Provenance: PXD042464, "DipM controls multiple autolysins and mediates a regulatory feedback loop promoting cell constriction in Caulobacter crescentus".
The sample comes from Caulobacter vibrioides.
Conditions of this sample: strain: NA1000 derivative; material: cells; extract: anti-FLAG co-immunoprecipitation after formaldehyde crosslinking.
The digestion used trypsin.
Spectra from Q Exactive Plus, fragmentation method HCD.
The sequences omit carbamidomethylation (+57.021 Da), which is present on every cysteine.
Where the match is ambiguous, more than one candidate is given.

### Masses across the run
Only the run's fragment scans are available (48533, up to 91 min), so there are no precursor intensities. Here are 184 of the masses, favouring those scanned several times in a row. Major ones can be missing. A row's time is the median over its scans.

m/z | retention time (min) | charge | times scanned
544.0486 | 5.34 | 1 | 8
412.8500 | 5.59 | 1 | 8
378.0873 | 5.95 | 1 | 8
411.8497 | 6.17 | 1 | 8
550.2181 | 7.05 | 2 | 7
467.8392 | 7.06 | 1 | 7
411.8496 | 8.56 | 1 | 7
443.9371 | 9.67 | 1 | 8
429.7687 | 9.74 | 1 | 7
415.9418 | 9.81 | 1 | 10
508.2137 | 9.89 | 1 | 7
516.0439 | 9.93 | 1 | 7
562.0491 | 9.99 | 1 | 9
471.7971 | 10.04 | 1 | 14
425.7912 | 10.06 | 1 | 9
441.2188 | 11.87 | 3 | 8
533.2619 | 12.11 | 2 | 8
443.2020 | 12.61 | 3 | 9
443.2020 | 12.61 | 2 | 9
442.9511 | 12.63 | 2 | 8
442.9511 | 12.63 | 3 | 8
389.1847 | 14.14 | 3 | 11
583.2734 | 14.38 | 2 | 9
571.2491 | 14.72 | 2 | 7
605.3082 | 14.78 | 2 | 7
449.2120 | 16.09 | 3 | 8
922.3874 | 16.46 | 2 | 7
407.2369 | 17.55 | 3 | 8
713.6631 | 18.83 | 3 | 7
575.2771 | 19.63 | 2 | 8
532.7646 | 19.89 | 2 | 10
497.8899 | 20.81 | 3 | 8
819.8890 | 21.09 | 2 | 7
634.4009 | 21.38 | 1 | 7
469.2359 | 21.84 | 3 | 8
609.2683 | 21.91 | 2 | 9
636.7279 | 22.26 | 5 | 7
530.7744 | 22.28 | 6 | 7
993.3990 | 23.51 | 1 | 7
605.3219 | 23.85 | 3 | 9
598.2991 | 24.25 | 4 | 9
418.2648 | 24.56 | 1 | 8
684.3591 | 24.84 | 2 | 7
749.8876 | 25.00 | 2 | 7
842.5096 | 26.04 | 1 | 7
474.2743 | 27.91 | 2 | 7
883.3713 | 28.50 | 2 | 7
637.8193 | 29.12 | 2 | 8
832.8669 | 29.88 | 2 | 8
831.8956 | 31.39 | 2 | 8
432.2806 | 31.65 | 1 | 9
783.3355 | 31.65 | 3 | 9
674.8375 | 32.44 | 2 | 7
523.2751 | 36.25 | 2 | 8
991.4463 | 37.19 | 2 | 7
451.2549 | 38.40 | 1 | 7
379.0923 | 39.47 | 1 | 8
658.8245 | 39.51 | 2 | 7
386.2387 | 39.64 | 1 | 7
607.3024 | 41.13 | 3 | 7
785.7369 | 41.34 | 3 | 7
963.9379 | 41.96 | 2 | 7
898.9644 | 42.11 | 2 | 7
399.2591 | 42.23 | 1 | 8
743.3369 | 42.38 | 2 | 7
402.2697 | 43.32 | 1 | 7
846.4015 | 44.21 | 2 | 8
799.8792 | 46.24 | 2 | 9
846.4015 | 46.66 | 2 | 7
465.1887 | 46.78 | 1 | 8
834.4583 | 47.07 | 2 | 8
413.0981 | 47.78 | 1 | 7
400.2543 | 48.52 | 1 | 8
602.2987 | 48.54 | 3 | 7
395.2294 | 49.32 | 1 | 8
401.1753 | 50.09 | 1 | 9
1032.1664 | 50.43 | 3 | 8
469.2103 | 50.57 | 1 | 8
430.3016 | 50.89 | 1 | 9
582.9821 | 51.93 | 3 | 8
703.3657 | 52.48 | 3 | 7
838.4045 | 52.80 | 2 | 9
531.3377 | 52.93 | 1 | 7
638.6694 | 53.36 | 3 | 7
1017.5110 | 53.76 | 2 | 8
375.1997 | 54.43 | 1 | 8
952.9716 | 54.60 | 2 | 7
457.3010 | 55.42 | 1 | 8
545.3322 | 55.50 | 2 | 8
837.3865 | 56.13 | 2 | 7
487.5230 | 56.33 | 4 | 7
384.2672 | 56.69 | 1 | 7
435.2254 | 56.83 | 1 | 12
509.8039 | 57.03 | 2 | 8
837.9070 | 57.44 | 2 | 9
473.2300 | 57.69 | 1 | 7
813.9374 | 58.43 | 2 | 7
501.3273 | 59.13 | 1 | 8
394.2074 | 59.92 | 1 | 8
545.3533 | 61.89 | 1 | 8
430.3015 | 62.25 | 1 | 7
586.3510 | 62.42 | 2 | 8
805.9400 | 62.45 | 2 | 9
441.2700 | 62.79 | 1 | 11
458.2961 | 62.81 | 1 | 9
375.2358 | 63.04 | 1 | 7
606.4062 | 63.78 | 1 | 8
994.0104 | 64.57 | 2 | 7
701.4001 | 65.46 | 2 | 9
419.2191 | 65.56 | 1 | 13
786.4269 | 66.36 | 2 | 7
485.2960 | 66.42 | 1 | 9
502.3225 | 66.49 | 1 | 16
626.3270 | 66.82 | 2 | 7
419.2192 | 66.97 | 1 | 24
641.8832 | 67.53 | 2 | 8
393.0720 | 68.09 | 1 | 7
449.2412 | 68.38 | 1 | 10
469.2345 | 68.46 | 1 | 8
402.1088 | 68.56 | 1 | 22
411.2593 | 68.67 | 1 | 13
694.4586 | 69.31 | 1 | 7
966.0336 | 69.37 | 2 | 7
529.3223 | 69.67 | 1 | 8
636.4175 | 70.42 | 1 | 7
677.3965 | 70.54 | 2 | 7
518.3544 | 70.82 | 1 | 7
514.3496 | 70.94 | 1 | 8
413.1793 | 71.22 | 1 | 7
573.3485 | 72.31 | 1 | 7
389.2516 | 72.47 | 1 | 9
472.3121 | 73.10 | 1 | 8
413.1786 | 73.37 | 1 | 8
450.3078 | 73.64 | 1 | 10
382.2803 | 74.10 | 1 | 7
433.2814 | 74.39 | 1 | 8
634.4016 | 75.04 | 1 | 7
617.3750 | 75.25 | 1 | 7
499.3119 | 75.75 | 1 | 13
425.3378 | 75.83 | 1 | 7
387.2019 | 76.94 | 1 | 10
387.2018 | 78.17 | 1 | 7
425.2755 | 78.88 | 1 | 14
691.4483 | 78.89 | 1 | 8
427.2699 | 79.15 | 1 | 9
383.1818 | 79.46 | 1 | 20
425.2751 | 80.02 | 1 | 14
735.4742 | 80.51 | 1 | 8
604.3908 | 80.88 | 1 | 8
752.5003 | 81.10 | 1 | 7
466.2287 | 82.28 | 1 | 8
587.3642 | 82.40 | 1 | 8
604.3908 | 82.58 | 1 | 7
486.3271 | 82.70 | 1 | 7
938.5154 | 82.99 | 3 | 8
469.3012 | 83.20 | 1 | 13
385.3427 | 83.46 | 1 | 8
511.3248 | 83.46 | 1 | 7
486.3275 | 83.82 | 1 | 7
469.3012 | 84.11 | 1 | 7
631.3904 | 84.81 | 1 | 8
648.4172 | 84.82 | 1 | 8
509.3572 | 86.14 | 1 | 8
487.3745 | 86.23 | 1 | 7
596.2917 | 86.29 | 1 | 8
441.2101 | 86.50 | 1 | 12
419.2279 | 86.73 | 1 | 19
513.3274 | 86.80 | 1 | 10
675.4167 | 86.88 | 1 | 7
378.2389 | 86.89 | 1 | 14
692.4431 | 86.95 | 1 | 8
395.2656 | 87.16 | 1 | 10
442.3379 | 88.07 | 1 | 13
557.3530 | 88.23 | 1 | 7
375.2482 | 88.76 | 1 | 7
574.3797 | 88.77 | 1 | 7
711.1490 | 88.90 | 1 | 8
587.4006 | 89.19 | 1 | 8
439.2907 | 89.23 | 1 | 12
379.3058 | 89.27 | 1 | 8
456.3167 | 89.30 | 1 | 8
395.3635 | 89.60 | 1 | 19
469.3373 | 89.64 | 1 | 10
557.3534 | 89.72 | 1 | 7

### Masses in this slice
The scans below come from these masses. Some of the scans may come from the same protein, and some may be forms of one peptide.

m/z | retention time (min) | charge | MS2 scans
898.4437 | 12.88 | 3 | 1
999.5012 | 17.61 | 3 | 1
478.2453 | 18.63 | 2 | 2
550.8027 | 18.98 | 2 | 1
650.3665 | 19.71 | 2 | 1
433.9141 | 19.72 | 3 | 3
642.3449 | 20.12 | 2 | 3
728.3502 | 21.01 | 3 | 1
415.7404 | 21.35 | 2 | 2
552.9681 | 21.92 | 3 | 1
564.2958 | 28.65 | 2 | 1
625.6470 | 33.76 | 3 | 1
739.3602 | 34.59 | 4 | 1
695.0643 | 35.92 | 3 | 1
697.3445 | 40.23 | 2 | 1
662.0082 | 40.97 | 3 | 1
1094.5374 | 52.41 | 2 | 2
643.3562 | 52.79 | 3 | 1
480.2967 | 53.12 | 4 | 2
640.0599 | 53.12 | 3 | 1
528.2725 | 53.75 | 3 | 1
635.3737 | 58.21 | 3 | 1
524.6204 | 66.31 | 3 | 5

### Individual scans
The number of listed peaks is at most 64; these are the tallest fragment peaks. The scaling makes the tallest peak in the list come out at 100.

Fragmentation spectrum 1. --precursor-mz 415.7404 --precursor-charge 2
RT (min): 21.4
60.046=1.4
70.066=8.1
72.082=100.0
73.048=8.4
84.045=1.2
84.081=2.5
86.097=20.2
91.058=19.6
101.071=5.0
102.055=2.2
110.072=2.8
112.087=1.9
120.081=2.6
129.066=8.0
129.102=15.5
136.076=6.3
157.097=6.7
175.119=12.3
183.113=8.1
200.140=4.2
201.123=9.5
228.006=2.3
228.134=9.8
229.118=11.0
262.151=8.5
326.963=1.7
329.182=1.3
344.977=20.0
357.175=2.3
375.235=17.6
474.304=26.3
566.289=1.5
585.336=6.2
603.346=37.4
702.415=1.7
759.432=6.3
Fragment matches:
175.119: y1 +R
262.151: y2 +S
375.235: y3 +L
474.304: y4 +V
603.346: y5 +E
702.415: y6 +V
759.432: y7 +G
129.066: b2 +AG
228.134: b3 +V
357.175: b4 +E
585.336: y5-H2O
101.071: a2
200.140: a3
329.182: a4
129.102: int(GV-CO)
157.097: int(GV)
183.113: int(LS-H2O)
201.123: int(LS)
229.118: int(VE)
60.046: imm S
72.082: imm V
84.045: imm E-H2O
86.097: imm L/I
102.055: imm E
112.087: imm R-NH3
Possible sequences:
- AGVEVLSR, high, 99%

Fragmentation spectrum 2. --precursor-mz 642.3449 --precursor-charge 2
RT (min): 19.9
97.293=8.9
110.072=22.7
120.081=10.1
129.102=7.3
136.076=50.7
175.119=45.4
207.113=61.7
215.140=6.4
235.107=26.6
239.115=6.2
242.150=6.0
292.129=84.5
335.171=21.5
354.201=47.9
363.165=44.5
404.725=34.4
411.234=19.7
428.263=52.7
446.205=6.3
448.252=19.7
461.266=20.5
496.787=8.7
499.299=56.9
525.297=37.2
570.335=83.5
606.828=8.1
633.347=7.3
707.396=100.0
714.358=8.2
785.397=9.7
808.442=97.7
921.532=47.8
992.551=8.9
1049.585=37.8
Fragment matches:
175.119: y1 +R
428.263: y4 +PGV
499.299: y5 +A
570.335: y6 +A
707.396: y7 +H
354.201: y7++
808.442: y8 +T
404.725: y8++
921.532: y9 +L
461.266: y9++
496.787: y10++ +A
1049.585: y11 +G
525.297: y11++
606.828: y12++ +Y
235.107: b2 +AY
292.129: b3 +G
363.165: b4 +A
714.358: b7 +LTH
785.397: b8 +A
411.234: y4-NH3
207.113: a2
335.171: a4
633.347: p-H2O++
215.140: int(LT)
239.115: int(TH)
242.150: int(GAL)
110.072: imm H
136.076: imm Y
Possible sequences:
- AYGALTHAAPGVR, high, 99%

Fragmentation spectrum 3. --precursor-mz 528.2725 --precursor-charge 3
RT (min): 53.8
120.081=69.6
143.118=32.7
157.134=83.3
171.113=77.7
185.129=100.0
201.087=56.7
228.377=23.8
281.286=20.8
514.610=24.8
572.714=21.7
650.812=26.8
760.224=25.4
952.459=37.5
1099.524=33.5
Fragment matches:
952.459: y7
1099.524: y8 +F
185.129: b2 +LA
157.134: a2
143.118: int(AV-CO)
171.113: int(AV)
201.087: int(AE)
120.081: imm F
Possible sequences:
- LAVAEFSDFWNRK, fairly high, 90%

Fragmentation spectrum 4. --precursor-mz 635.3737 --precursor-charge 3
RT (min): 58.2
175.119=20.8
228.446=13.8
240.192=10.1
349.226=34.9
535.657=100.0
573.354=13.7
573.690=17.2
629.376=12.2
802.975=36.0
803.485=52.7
Fragment matches:
175.119: y1 +R
349.226: y6++
802.975: y14++
535.657: y14+++
573.354: y15+++ +L
629.376: p-H2O+++
573.690: y15+++ M+1
Possible sequences:
- ADLPALLDRLEPVVARR, low, 60%

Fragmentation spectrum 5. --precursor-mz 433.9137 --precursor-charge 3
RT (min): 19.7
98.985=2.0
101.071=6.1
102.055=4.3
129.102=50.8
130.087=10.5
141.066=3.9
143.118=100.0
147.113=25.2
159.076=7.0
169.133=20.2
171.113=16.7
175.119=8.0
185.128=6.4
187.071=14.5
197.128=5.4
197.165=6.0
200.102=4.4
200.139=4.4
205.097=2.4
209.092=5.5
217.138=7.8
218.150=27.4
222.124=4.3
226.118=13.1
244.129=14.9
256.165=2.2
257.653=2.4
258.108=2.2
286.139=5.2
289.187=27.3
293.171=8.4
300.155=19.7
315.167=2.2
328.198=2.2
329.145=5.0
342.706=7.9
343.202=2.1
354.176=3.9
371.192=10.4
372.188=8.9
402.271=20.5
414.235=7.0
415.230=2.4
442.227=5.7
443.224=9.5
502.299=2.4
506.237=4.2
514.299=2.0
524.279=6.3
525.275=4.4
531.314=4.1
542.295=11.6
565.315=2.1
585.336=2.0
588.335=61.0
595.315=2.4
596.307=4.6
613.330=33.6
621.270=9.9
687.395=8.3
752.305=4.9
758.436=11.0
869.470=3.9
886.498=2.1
Fragment matches:
147.113: y1 +K
218.150: y2 +A
289.187: y3 +A
402.271: y4 +I
531.314: y5 +E
588.335: y6 +G
758.436: y8 +AV
886.498: y9 +Q
565.315: y11++ +DK
171.113: b2 +GI
286.139: b3 +D
414.235: b4 +K
542.295: b5 +Q
613.330: b6 +A
129.102: y1-H2O
130.087: y1-NH3
200.139: y2-H2O
869.470: y9-NH3
524.279: b5-H2O
595.315: b6-H2O
596.307: b6-NH3
143.118: a2
514.299: a5
585.336: a6
159.076: int(GE-CO)
185.128: int(IA)
187.071: int(GE)
200.102: int(QA)
244.129: int(DK)
256.165: int(IAA)
300.155: int(GEI)
328.198: int(KQA)
371.192: int(GEIA)
372.188: int(DKQ)
443.224: int(DKQA)
101.071: imm Q
102.055: imm E
Possible sequences:
- GIDKQAVGEIAAK, high, 99%

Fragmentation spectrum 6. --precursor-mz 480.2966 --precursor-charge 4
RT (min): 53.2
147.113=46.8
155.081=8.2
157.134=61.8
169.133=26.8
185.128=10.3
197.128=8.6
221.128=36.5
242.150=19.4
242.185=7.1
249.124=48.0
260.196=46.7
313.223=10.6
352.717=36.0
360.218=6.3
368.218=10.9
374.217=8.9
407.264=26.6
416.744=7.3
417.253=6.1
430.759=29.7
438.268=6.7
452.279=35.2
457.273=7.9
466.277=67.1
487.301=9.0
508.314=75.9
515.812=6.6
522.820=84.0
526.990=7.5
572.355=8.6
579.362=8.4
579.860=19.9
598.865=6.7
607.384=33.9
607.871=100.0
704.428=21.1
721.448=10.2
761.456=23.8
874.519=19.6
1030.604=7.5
Fragment matches:
147.113: y1 +K
260.196: y2 +L
407.264: y3 +F
508.314: y4 +T
607.384: y5 +V
704.428: y6 +P
352.717: y6++
761.456: y7 +G
185.128: b2 +AL
242.150: b3 +G
368.218: b7++
416.744: b8++ +P
466.277: b9++ +V
522.820: b10++ +L
579.362: b11++ +L
607.871: b12++ +G
242.185: y2-H2O
457.273: b9-H2O++
598.865: b12-H2O++
157.134: a2
155.081: int(GP)
169.133: int(PV-CO)
197.128: int(PV)
221.128: int(TF-CO)
249.124: int(TF)
Possible sequences:
- ALGVHTRPVLLGPVTFLK, high, 99%

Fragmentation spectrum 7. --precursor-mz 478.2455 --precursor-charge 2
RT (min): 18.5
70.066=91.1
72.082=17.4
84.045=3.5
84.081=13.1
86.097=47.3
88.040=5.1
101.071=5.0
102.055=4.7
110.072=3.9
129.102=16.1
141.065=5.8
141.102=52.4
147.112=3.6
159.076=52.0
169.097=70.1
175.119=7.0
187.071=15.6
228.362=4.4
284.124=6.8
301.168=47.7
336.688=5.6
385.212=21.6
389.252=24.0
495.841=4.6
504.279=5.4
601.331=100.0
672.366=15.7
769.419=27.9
Fragment matches:
175.119: y1 +R
389.252: y3 +LT
504.279: y4 +D
601.331: y5 +P
301.168: y5++
672.366: y6 +A
336.688: y6++
769.419: y7 +P
385.212: y7++
187.071: b2 +DA
284.124: b3 +P
88.040: a1
159.076: a2
141.102: int(AP-CO)
169.097: int(AP)
70.066: imm P
86.097: imm L/I
Possible sequences:
- DAPAPDLTR, high, 99%

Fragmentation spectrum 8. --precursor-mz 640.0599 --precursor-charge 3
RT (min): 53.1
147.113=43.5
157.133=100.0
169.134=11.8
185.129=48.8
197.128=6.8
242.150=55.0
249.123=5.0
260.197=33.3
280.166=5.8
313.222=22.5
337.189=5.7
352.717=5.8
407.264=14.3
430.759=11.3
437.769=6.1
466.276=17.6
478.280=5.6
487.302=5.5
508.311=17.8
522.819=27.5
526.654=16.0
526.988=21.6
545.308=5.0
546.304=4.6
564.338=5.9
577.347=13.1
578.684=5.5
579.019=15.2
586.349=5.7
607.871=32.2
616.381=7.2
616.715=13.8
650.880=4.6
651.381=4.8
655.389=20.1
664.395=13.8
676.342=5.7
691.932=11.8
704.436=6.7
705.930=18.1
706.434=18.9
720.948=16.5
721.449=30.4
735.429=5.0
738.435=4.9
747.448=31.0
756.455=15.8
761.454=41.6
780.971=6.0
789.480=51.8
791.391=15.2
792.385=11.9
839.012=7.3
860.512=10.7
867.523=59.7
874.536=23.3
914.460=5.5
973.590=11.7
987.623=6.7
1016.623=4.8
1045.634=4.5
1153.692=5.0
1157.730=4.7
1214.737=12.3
The same neutral mass as scan 6, at another charge and at about the same time. Shared peaks include scan 6's b12++, y1, y2, y3, y4, y6, y6++ and y7.
Fragment matches:
147.113: y1 +K
260.197: y2 +L
407.264: y3 +F
508.311: y4 +T
704.436: y6 +PV
352.717: y6++
761.454: y7 +G
874.536: y8 +L
437.769: y8++
987.623: y9 +L
720.948: y13++
789.480: y14++ +H
839.012: y15++ +V
867.523: y16++ +G
578.684: y16+++
616.381: y17+++ +L
185.129: b2 +AL
242.150: b3 +G
478.280: b5 +VH
735.429: b7 +TR
466.276: b9++ +PV
522.819: b10++ +L
1214.737: b12 +LG
607.871: b12++
705.930: b14++ +PV
756.455: b15++ +T
780.971: y14-NH3++
747.448: b15-H2O++
157.133: a2
169.134: int(PV-CO)
197.128: int(PV)
249.123: int(TF)
616.715: y17+++ M+1
706.434: b14++ M+1
Possible sequences:
- ALGVHTRPVLLGPVTFLK, high, 99%

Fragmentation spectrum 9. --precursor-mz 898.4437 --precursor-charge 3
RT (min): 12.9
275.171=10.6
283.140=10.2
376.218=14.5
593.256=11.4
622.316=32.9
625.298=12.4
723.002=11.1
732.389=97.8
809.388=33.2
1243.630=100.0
Fragment matches:
275.171: y2 +KQ
376.218: y3 +T
732.389: y7
1243.630: y12
622.316: y12++
625.298: b7-NH3
283.140: int(QPG)
Possible sequences:
- VNAGQTAPAQQGQAQPGQTQPGTTTKQ, low, 60%

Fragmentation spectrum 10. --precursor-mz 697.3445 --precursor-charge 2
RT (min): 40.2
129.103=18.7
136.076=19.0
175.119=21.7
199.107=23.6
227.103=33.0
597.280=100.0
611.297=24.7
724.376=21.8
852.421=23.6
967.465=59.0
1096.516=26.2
Fragment matches:
175.119: y1 +R
611.297: y4 +YCL
724.376: y5 +L
967.465: y7 +DQ
1096.516: y8 +E
597.280: y9++ +P
199.107: int(PE-CO)
227.103: int(PE)
136.076: imm Y
Possible sequences:
- LSPEDQLYCLR, high, 99%

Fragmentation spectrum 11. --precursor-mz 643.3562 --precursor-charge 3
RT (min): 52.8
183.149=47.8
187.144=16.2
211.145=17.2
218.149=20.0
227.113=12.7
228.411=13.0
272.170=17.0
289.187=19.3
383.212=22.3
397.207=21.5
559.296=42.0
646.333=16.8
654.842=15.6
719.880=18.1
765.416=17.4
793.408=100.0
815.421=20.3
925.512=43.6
Fragment matches:
218.149: y2 +AK
289.187: y3 +A
925.512: y9
559.296: b5
793.408: b7 +PH
397.207: b7++
654.842: b12++
227.113: b2-NH3
646.333: b12-NH3++
765.416: a7
183.149: int(PL-CO)
211.145: int(PL)
Possible sequences:
- SRPFAPHPLFASFIAAAK, fairly high, 90%

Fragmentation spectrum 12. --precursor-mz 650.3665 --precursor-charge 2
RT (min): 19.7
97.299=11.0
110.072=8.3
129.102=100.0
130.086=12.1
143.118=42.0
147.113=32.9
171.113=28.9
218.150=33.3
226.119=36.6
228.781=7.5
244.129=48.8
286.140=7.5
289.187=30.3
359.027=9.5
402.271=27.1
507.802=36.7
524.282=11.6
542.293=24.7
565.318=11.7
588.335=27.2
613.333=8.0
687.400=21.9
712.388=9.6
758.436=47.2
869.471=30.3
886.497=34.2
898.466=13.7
Same neutral mass as scan 5, in a different charge state and at about the same time. Recurring here: scan 5's y1, y2, y3, y4, y6, y8, y9 and y11++.
Fragment matches:
147.113: y1 +K
218.150: y2 +A
289.187: y3 +A
402.271: y4 +I
588.335: y6 +GE
687.400: y7 +V
758.436: y8 +A
886.497: y9 +Q
507.802: y10++ +K
565.318: y11++ +D
171.113: b2 +GI
286.140: b3 +D
542.293: b5 +KQ
613.333: b6 +A
898.466: b9 +VGE
129.102: y1-H2O
130.086: y1-NH3
869.471: y9-NH3
524.282: b5-H2O
143.118: a2
244.129: int(DK)
Possible sequences:
- GIDKQAVGEIAAK, high, 99%

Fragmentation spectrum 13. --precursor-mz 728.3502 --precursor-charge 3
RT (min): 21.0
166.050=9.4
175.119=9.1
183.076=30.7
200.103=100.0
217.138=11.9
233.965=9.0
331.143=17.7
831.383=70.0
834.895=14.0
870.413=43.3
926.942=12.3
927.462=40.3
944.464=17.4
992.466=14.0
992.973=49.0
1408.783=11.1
Fragment matches:
175.119: y1 +R
831.383: y7
944.464: y8 +L
834.895: y14++
870.413: y15++ +A
992.466: y17++ +MI
200.103: b2 +AQ
331.143: b3 +M
183.076: b2-NH3
Possible sequences:
- AQMIADDQTHKLPESDVER, fairly high, 90%

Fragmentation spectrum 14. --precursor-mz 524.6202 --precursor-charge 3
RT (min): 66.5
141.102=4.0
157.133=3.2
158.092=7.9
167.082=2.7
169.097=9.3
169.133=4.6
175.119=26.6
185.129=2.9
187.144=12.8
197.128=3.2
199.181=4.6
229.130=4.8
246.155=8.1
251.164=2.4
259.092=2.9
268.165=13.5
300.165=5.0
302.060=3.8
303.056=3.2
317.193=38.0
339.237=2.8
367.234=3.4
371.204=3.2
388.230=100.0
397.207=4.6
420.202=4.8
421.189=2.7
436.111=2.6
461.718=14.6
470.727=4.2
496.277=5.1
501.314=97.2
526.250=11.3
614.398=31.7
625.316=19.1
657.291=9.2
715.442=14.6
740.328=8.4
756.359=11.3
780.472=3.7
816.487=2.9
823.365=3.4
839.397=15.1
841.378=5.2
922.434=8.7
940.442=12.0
Fragment matches:
175.119: y1 +R
246.155: y2 +A
317.193: y3 +A
388.230: y4 +A
501.314: y5 +L
251.164: y5++
614.398: y6 +L
715.442: y7 +T
816.487: y8 +T
197.128: b2 +VP
268.165: b3 +A
367.234: b4 +V
496.277: b5 +E
625.316: b6 +E
756.359: b7 +M
158.092: y1-NH3
229.130: y2-NH3
300.165: y3-NH3
371.204: y4-NH3
839.397: b8-H2O
940.442: b9-H2O
169.133: a2
339.237: a4
141.102: int(PA-CO)
157.133: int(LA-CO)
169.097: int(PA)
185.129: int(LA)
259.092: int(EE)
397.207: int(PAVE)
526.250: int(PAVEE)
657.291: int(PAVEEM)
Possible sequences:
- VPAVEEMTTLLAAAR, high, 99%

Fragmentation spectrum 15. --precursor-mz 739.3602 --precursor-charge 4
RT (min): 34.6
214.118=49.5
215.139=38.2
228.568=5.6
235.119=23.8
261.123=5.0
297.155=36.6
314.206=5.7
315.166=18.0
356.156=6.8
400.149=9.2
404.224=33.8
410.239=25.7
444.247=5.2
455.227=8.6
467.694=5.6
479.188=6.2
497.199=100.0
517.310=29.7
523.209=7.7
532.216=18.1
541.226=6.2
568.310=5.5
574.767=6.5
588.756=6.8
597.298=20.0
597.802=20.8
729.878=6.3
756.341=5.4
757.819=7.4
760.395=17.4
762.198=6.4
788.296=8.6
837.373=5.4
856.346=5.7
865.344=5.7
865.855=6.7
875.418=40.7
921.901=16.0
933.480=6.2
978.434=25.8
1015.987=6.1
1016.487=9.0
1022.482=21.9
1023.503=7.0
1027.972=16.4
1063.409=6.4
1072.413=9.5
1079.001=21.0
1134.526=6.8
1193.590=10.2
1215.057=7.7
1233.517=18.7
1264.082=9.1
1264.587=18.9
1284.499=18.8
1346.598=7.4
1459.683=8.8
Fragment matches:
400.149: y3 +HDE
497.199: y4 +P
1072.413: y9
1284.499: y11 +PD
865.344: y15++
921.901: y16++ +L
978.434: y17++ +L
1027.972: y18++ +V
1264.082: y23++
214.118: b2 +NV
315.166: b3 +T
479.188: y4-H2O
856.346: y15-H2O++
297.155: b3-H2O
410.239: b4-H2O
933.480: b18-NH3++
215.139: int(TI)
235.119: int(PH)
314.206: int(VTI)
1264.587: y23++ M+1
Possible sequences:
- NVTIVGSQTVLLTDTKPDHGEHDPHDE, fairly high, 90%

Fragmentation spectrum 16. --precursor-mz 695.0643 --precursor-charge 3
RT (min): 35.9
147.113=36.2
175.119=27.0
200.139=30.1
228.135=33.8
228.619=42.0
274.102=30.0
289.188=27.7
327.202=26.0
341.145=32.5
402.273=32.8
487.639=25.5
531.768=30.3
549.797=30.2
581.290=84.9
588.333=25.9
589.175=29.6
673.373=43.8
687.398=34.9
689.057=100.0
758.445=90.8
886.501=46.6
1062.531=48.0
Relative to scan 5, this peptide measures about 783.45 Da heavier. Recurring here: scan 5's y1, y3, y4, y6, y8 and y9.
Fragment matches:
147.113: y1 +K
289.188: y3 +AA
402.273: y4 +I
588.333: y6 +GE
687.398: y7 +V
758.445: y8 +A
886.501: y9 +Q
200.139: y2-H2O
341.145: b3-H2O
689.057: p-H2O+++
228.135: int(AVG)
Possible sequences:
- QTEIKIAGIDKQAVGEIAAK, fairly high, 90%

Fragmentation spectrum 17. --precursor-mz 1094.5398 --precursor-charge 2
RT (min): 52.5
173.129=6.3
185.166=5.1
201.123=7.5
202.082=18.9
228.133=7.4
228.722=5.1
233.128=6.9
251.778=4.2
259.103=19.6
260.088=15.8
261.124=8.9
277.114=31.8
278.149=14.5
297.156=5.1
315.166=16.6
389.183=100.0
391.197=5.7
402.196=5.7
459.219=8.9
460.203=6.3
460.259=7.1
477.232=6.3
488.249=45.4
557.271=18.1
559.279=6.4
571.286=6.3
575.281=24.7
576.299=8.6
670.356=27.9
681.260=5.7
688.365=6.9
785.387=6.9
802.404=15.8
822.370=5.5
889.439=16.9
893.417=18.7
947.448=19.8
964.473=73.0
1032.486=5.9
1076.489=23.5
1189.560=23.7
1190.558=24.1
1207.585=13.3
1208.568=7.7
Fragment matches: none made
Possible sequences: unassigned

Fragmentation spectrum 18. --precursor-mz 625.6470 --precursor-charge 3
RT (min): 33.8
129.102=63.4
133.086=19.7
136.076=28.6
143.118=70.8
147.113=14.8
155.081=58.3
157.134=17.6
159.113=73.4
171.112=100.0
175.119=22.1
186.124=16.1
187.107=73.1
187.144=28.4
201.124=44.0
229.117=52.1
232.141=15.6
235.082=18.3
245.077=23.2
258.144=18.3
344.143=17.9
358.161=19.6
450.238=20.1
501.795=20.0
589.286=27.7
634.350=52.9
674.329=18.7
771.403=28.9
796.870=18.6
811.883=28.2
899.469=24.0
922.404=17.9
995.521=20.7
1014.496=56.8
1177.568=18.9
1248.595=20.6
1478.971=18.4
Fragment matches:
175.119: y1 +R
232.141: y2 +G
634.350: y6
771.403: y7 +H
899.469: y9 +GA
450.238: y9++
1014.496: y10 +D
1177.568: y11 +Y
589.286: y11++
1248.595: y12 +A
674.329: y13++ +V
171.112: b2 +VA
143.118: a2
201.124: int(LD-CO)
229.117: int(LD)
245.077: int(DE)
344.143: int(DEV)
358.161: int(LDE)
136.076: imm Y
Possible sequences:
- VALDEVAYDGAHSTTIGR, high, 99%

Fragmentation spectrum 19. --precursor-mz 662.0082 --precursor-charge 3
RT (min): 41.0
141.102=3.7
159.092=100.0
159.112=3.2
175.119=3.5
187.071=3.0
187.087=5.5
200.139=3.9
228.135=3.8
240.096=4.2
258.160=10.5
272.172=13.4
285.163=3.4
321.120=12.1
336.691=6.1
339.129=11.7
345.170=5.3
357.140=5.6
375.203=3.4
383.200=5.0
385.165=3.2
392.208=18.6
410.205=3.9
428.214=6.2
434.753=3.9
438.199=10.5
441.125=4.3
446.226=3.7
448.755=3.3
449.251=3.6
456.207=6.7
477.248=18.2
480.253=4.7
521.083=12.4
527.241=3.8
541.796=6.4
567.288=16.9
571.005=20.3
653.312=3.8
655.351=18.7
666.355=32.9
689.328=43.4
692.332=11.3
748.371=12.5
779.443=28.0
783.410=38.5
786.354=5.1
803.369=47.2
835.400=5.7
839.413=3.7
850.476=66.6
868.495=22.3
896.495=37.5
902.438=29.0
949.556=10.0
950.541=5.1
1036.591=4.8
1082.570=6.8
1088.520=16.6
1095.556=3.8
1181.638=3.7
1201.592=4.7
Fragment matches:
159.112: y3++ +GLK
477.248: y4 +C
689.328: y6 +PD
345.170: y6++
803.369: y7 +N
902.438: y8 +V
1088.520: y9 +W
1201.592: y10 +L
567.288: y15+++
285.163: b2 +QR
655.351: b6
783.410: b7 +Q
392.208: b7++
896.495: b8 +L
448.755: b8++
1082.570: b9 +W
541.796: b9++
1181.638: b10 +V
786.354: y7-NH3
383.200: b7-H2O++
868.495: a8
187.071: int(GE)
428.214: int(GEQL)
159.092: imm W
Possible sequences:
- QRLAGEQLWVNPDCGLK, high, 99%

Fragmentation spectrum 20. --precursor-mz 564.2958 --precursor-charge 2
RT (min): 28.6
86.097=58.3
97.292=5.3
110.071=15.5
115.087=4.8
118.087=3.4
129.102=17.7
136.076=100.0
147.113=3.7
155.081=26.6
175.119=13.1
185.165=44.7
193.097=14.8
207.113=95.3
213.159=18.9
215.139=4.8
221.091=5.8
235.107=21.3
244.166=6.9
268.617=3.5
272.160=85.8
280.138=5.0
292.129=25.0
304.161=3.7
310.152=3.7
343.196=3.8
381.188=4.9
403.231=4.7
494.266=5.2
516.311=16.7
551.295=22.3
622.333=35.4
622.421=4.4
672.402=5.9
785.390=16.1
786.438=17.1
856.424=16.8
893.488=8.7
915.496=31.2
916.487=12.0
Compared with scan 2, the neutral mass is about 156.10 Da lighter. The peaks in common include scan 2's b2, b3 and b8. Shifted by that mass: that scan's y4 to 272.160 (y3 here), y5 to 343.196 (y4 here), y7 to 551.295 (y6 here), y11 to 893.488 (y10 here).
Fragment matches:
118.087: y1 +V
272.160: y3 +PG
343.196: y4 +A
551.295: y6 +HA
893.488: y10
235.107: b2 +AY
292.129: b3 +G
785.390: b8
856.424: b9 +A
207.113: a2
155.081: int(PG)
193.097: int(YG-CO)
215.139: int(LT)
221.091: int(YG)
280.138: int(HAA)
310.152: int(THA)
381.188: int(THAA)
86.097: imm L/I
110.071: imm H
136.076: imm Y
Possible sequences:
- AYGALTHAAPGV, high, 99%

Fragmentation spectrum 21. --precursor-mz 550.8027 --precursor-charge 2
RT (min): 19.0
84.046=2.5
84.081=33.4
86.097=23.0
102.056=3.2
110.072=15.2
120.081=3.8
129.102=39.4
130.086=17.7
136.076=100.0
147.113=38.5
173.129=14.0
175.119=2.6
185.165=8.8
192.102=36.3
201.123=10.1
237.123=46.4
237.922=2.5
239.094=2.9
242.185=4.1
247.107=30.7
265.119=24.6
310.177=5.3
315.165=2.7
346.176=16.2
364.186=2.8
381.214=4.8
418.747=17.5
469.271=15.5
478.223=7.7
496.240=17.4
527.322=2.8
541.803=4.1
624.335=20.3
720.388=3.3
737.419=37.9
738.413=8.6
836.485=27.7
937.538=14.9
Fragment matches:
147.113: y1 +K
310.177: y2 +Y
381.214: y3 +A
496.240: y4 +D
624.335: y5 +K
737.419: y6 +L
836.485: y7 +V
418.747: y7++
937.538: y8 +T
469.271: y8++
265.119: b2 +YT
364.186: b3 +V
720.388: b6 +LKD
129.102: y1-H2O
130.086: y1-NH3
247.107: b2-H2O
346.176: b3-H2O
237.123: a2
541.803: p-H2O++
173.129: int(TV-CO)
201.123: int(TV)
242.185: int(LK)
315.165: int(KDA)
84.081: imm K-NH3
86.097: imm L/I
136.076: imm Y
Possible sequences:
- YTVLKDAYK, high, 99%

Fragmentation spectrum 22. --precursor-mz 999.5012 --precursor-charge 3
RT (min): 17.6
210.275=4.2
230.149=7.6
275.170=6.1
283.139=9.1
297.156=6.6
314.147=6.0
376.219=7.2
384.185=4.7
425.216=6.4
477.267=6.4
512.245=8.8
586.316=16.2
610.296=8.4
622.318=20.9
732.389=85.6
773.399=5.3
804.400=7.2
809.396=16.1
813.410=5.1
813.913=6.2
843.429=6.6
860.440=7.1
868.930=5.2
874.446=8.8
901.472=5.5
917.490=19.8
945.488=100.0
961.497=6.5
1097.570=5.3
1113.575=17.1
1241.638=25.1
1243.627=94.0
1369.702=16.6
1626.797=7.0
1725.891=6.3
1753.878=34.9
Fragment matches:
275.170: y2 +KQ
376.219: y3 +T
477.267: y4 +T
732.389: y7 +PGT
860.440: y8 +Q
961.497: y9 +T
1243.627: y12 +PGQ
622.318: y12++
773.399: b7
874.446: b8 +T
945.488: b9 +A
1113.575: b11 +PA
1241.638: b12 +Q
1369.702: b13 +Q
813.410: b16++ +GQA
1753.878: b17 +Q
843.429: y8-NH3
804.400: b16-H2O++
868.930: b17-NH3++
917.490: a9
230.149: int(TK)
283.139: int(QPG)
297.156: int(PAQ)
314.147: int(QQG)
384.185: int(PGQT)
425.216: int(PAQQ)
512.245: int(PGQTQ)
586.316: int(PGTTTK)
610.296: int(PAQQGQ)
813.913: b16++ M+1
Possible sequences:
- FRVNAGQTAPAQQGQAQPGQTQPGTTTKQ, high, 99%

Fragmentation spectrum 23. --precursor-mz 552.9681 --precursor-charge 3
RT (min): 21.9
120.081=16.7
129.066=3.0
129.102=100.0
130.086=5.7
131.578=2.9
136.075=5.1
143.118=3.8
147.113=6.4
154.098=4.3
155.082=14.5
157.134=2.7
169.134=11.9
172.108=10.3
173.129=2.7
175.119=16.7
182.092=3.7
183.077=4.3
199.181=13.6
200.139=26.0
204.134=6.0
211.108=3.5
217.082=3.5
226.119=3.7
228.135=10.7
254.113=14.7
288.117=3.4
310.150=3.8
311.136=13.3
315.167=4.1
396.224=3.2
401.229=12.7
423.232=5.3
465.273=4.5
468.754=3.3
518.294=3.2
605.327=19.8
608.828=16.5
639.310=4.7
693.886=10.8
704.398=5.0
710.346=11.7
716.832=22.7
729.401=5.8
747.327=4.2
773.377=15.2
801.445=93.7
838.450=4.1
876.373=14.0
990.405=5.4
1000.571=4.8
Fragment matches:
175.119: y1 +R
518.294: y4 +TIE
605.327: y5 +S
704.398: y6 +V
801.445: y7 +P
401.229: y7++
465.273: y8++ +K
1000.571: y9 +A
608.828: y11++ +SE
693.886: y13++ +GL
729.401: y14++ +A
182.092: b2-H2O
183.077: b2-NH3
254.113: b3-NH3
310.150: b4-H2O
311.136: b4-NH3
423.232: b5-H2O
639.310: b7-H2O
710.346: b8-H2O
838.450: b9-H2O
172.108: a2
129.066: int(AG)
200.139: int(AK)
217.082: int(SE)
288.117: int(SEA)
Possible sequences:
- QAAGLSEAKPVSTIER, high, 99%

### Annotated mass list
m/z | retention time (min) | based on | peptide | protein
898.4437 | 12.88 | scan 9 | VNAGQTAPAQQGQAQPGQTQPGTTTKQ (uncertain) | Tat pathway signal sequence domain protein (A0A0H3ID02), if the peptide is right
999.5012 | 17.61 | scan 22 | FRVNAGQTAPAQQGQAQPGQTQPGTTTKQ | Tat pathway signal sequence domain protein (A0A0H3ID02)
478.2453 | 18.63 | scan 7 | DAPAPDLTR | pyrG
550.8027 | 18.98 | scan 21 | YTVLKDAYK | pyrG
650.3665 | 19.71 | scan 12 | GIDKQAVGEIAAK | rplF
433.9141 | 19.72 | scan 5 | GIDKQAVGEIAAK | rplF
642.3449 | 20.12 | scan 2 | AYGALTHAAPGVR | metE
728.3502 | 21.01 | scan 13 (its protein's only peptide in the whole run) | AQMIADDQTHKLPESDVER | glnE (rests on one peptide)
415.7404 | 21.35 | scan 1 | AGVEVLSR | stpD
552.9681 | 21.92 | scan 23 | QAAGLSEAKPVSTIER | GumN superfamily protein (A0A0H3CEF6)
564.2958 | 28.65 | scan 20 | AYGALTHAAPGV | metE
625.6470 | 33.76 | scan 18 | VALDEVAYDGAHSTTIGR | GumN superfamily protein (A0A0H3CEF6)
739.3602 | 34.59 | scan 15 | NVTIVGSQTVLLTDTKPDHGEHDPHDE | stpD
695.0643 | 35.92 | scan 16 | QTEIKIAGIDKQAVGEIAAK | rplF
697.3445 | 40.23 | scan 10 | LSPEDQLYCLR | GumN superfamily protein (A0A0H3CEF6)
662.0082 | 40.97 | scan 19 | QRLAGEQLWVNPDCGLK | metE
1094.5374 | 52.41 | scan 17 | not assigned | -
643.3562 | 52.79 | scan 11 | SRPFAPHPLFASFIAAAK | pyrG
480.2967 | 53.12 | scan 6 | ALGVHTRPVLLGPVTFLK | metE
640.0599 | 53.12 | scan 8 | ALGVHTRPVLLGPVTFLK | metE
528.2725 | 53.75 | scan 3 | LAVAEFSDFWNRK | stpD
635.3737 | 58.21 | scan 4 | ADLPALLDRLEPVVARR (uncertain) | metE, if the peptide is right
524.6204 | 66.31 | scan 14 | VPAVEEMTTLLAAAR | metE

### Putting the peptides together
- Scans 1, 3 and 15: 3 peptides of Stalk cross-band protein StpD (stpD, A0A0H3C9Z9). These scans cover residues 169-203 and 219-231 of its 261 residues.
- Scans 2, 6, 8, 14, 19 and 20: 5 peptides of 5-methyltetrahydropteroyltriglutamate--homocysteine methyltransferase (metE, Q9AAW1). These scans cover residues 167-184, 243-255 and 722-753 of its 777 residues. Scan 4 may belong here too.
- Scans 5, 12 and 16: 2 peptides of Large ribosomal subunit protein uL6 (rplF, B8H4E9). These scans cover residues 128-147 of its 177 residues.
- Scans 7, 11 and 21: 3 peptides of CTP synthase (pyrG, B8GW64). These scans cover residues 273-281, 304-312 and 527-544 of its 550 residues.
- Scans 10, 18 and 23: 3 peptides of GumN superfamily protein (CCNA_03815, A0A0H3CEF6). These scans cover residues 167-182 and 209-237 of its 322 residues.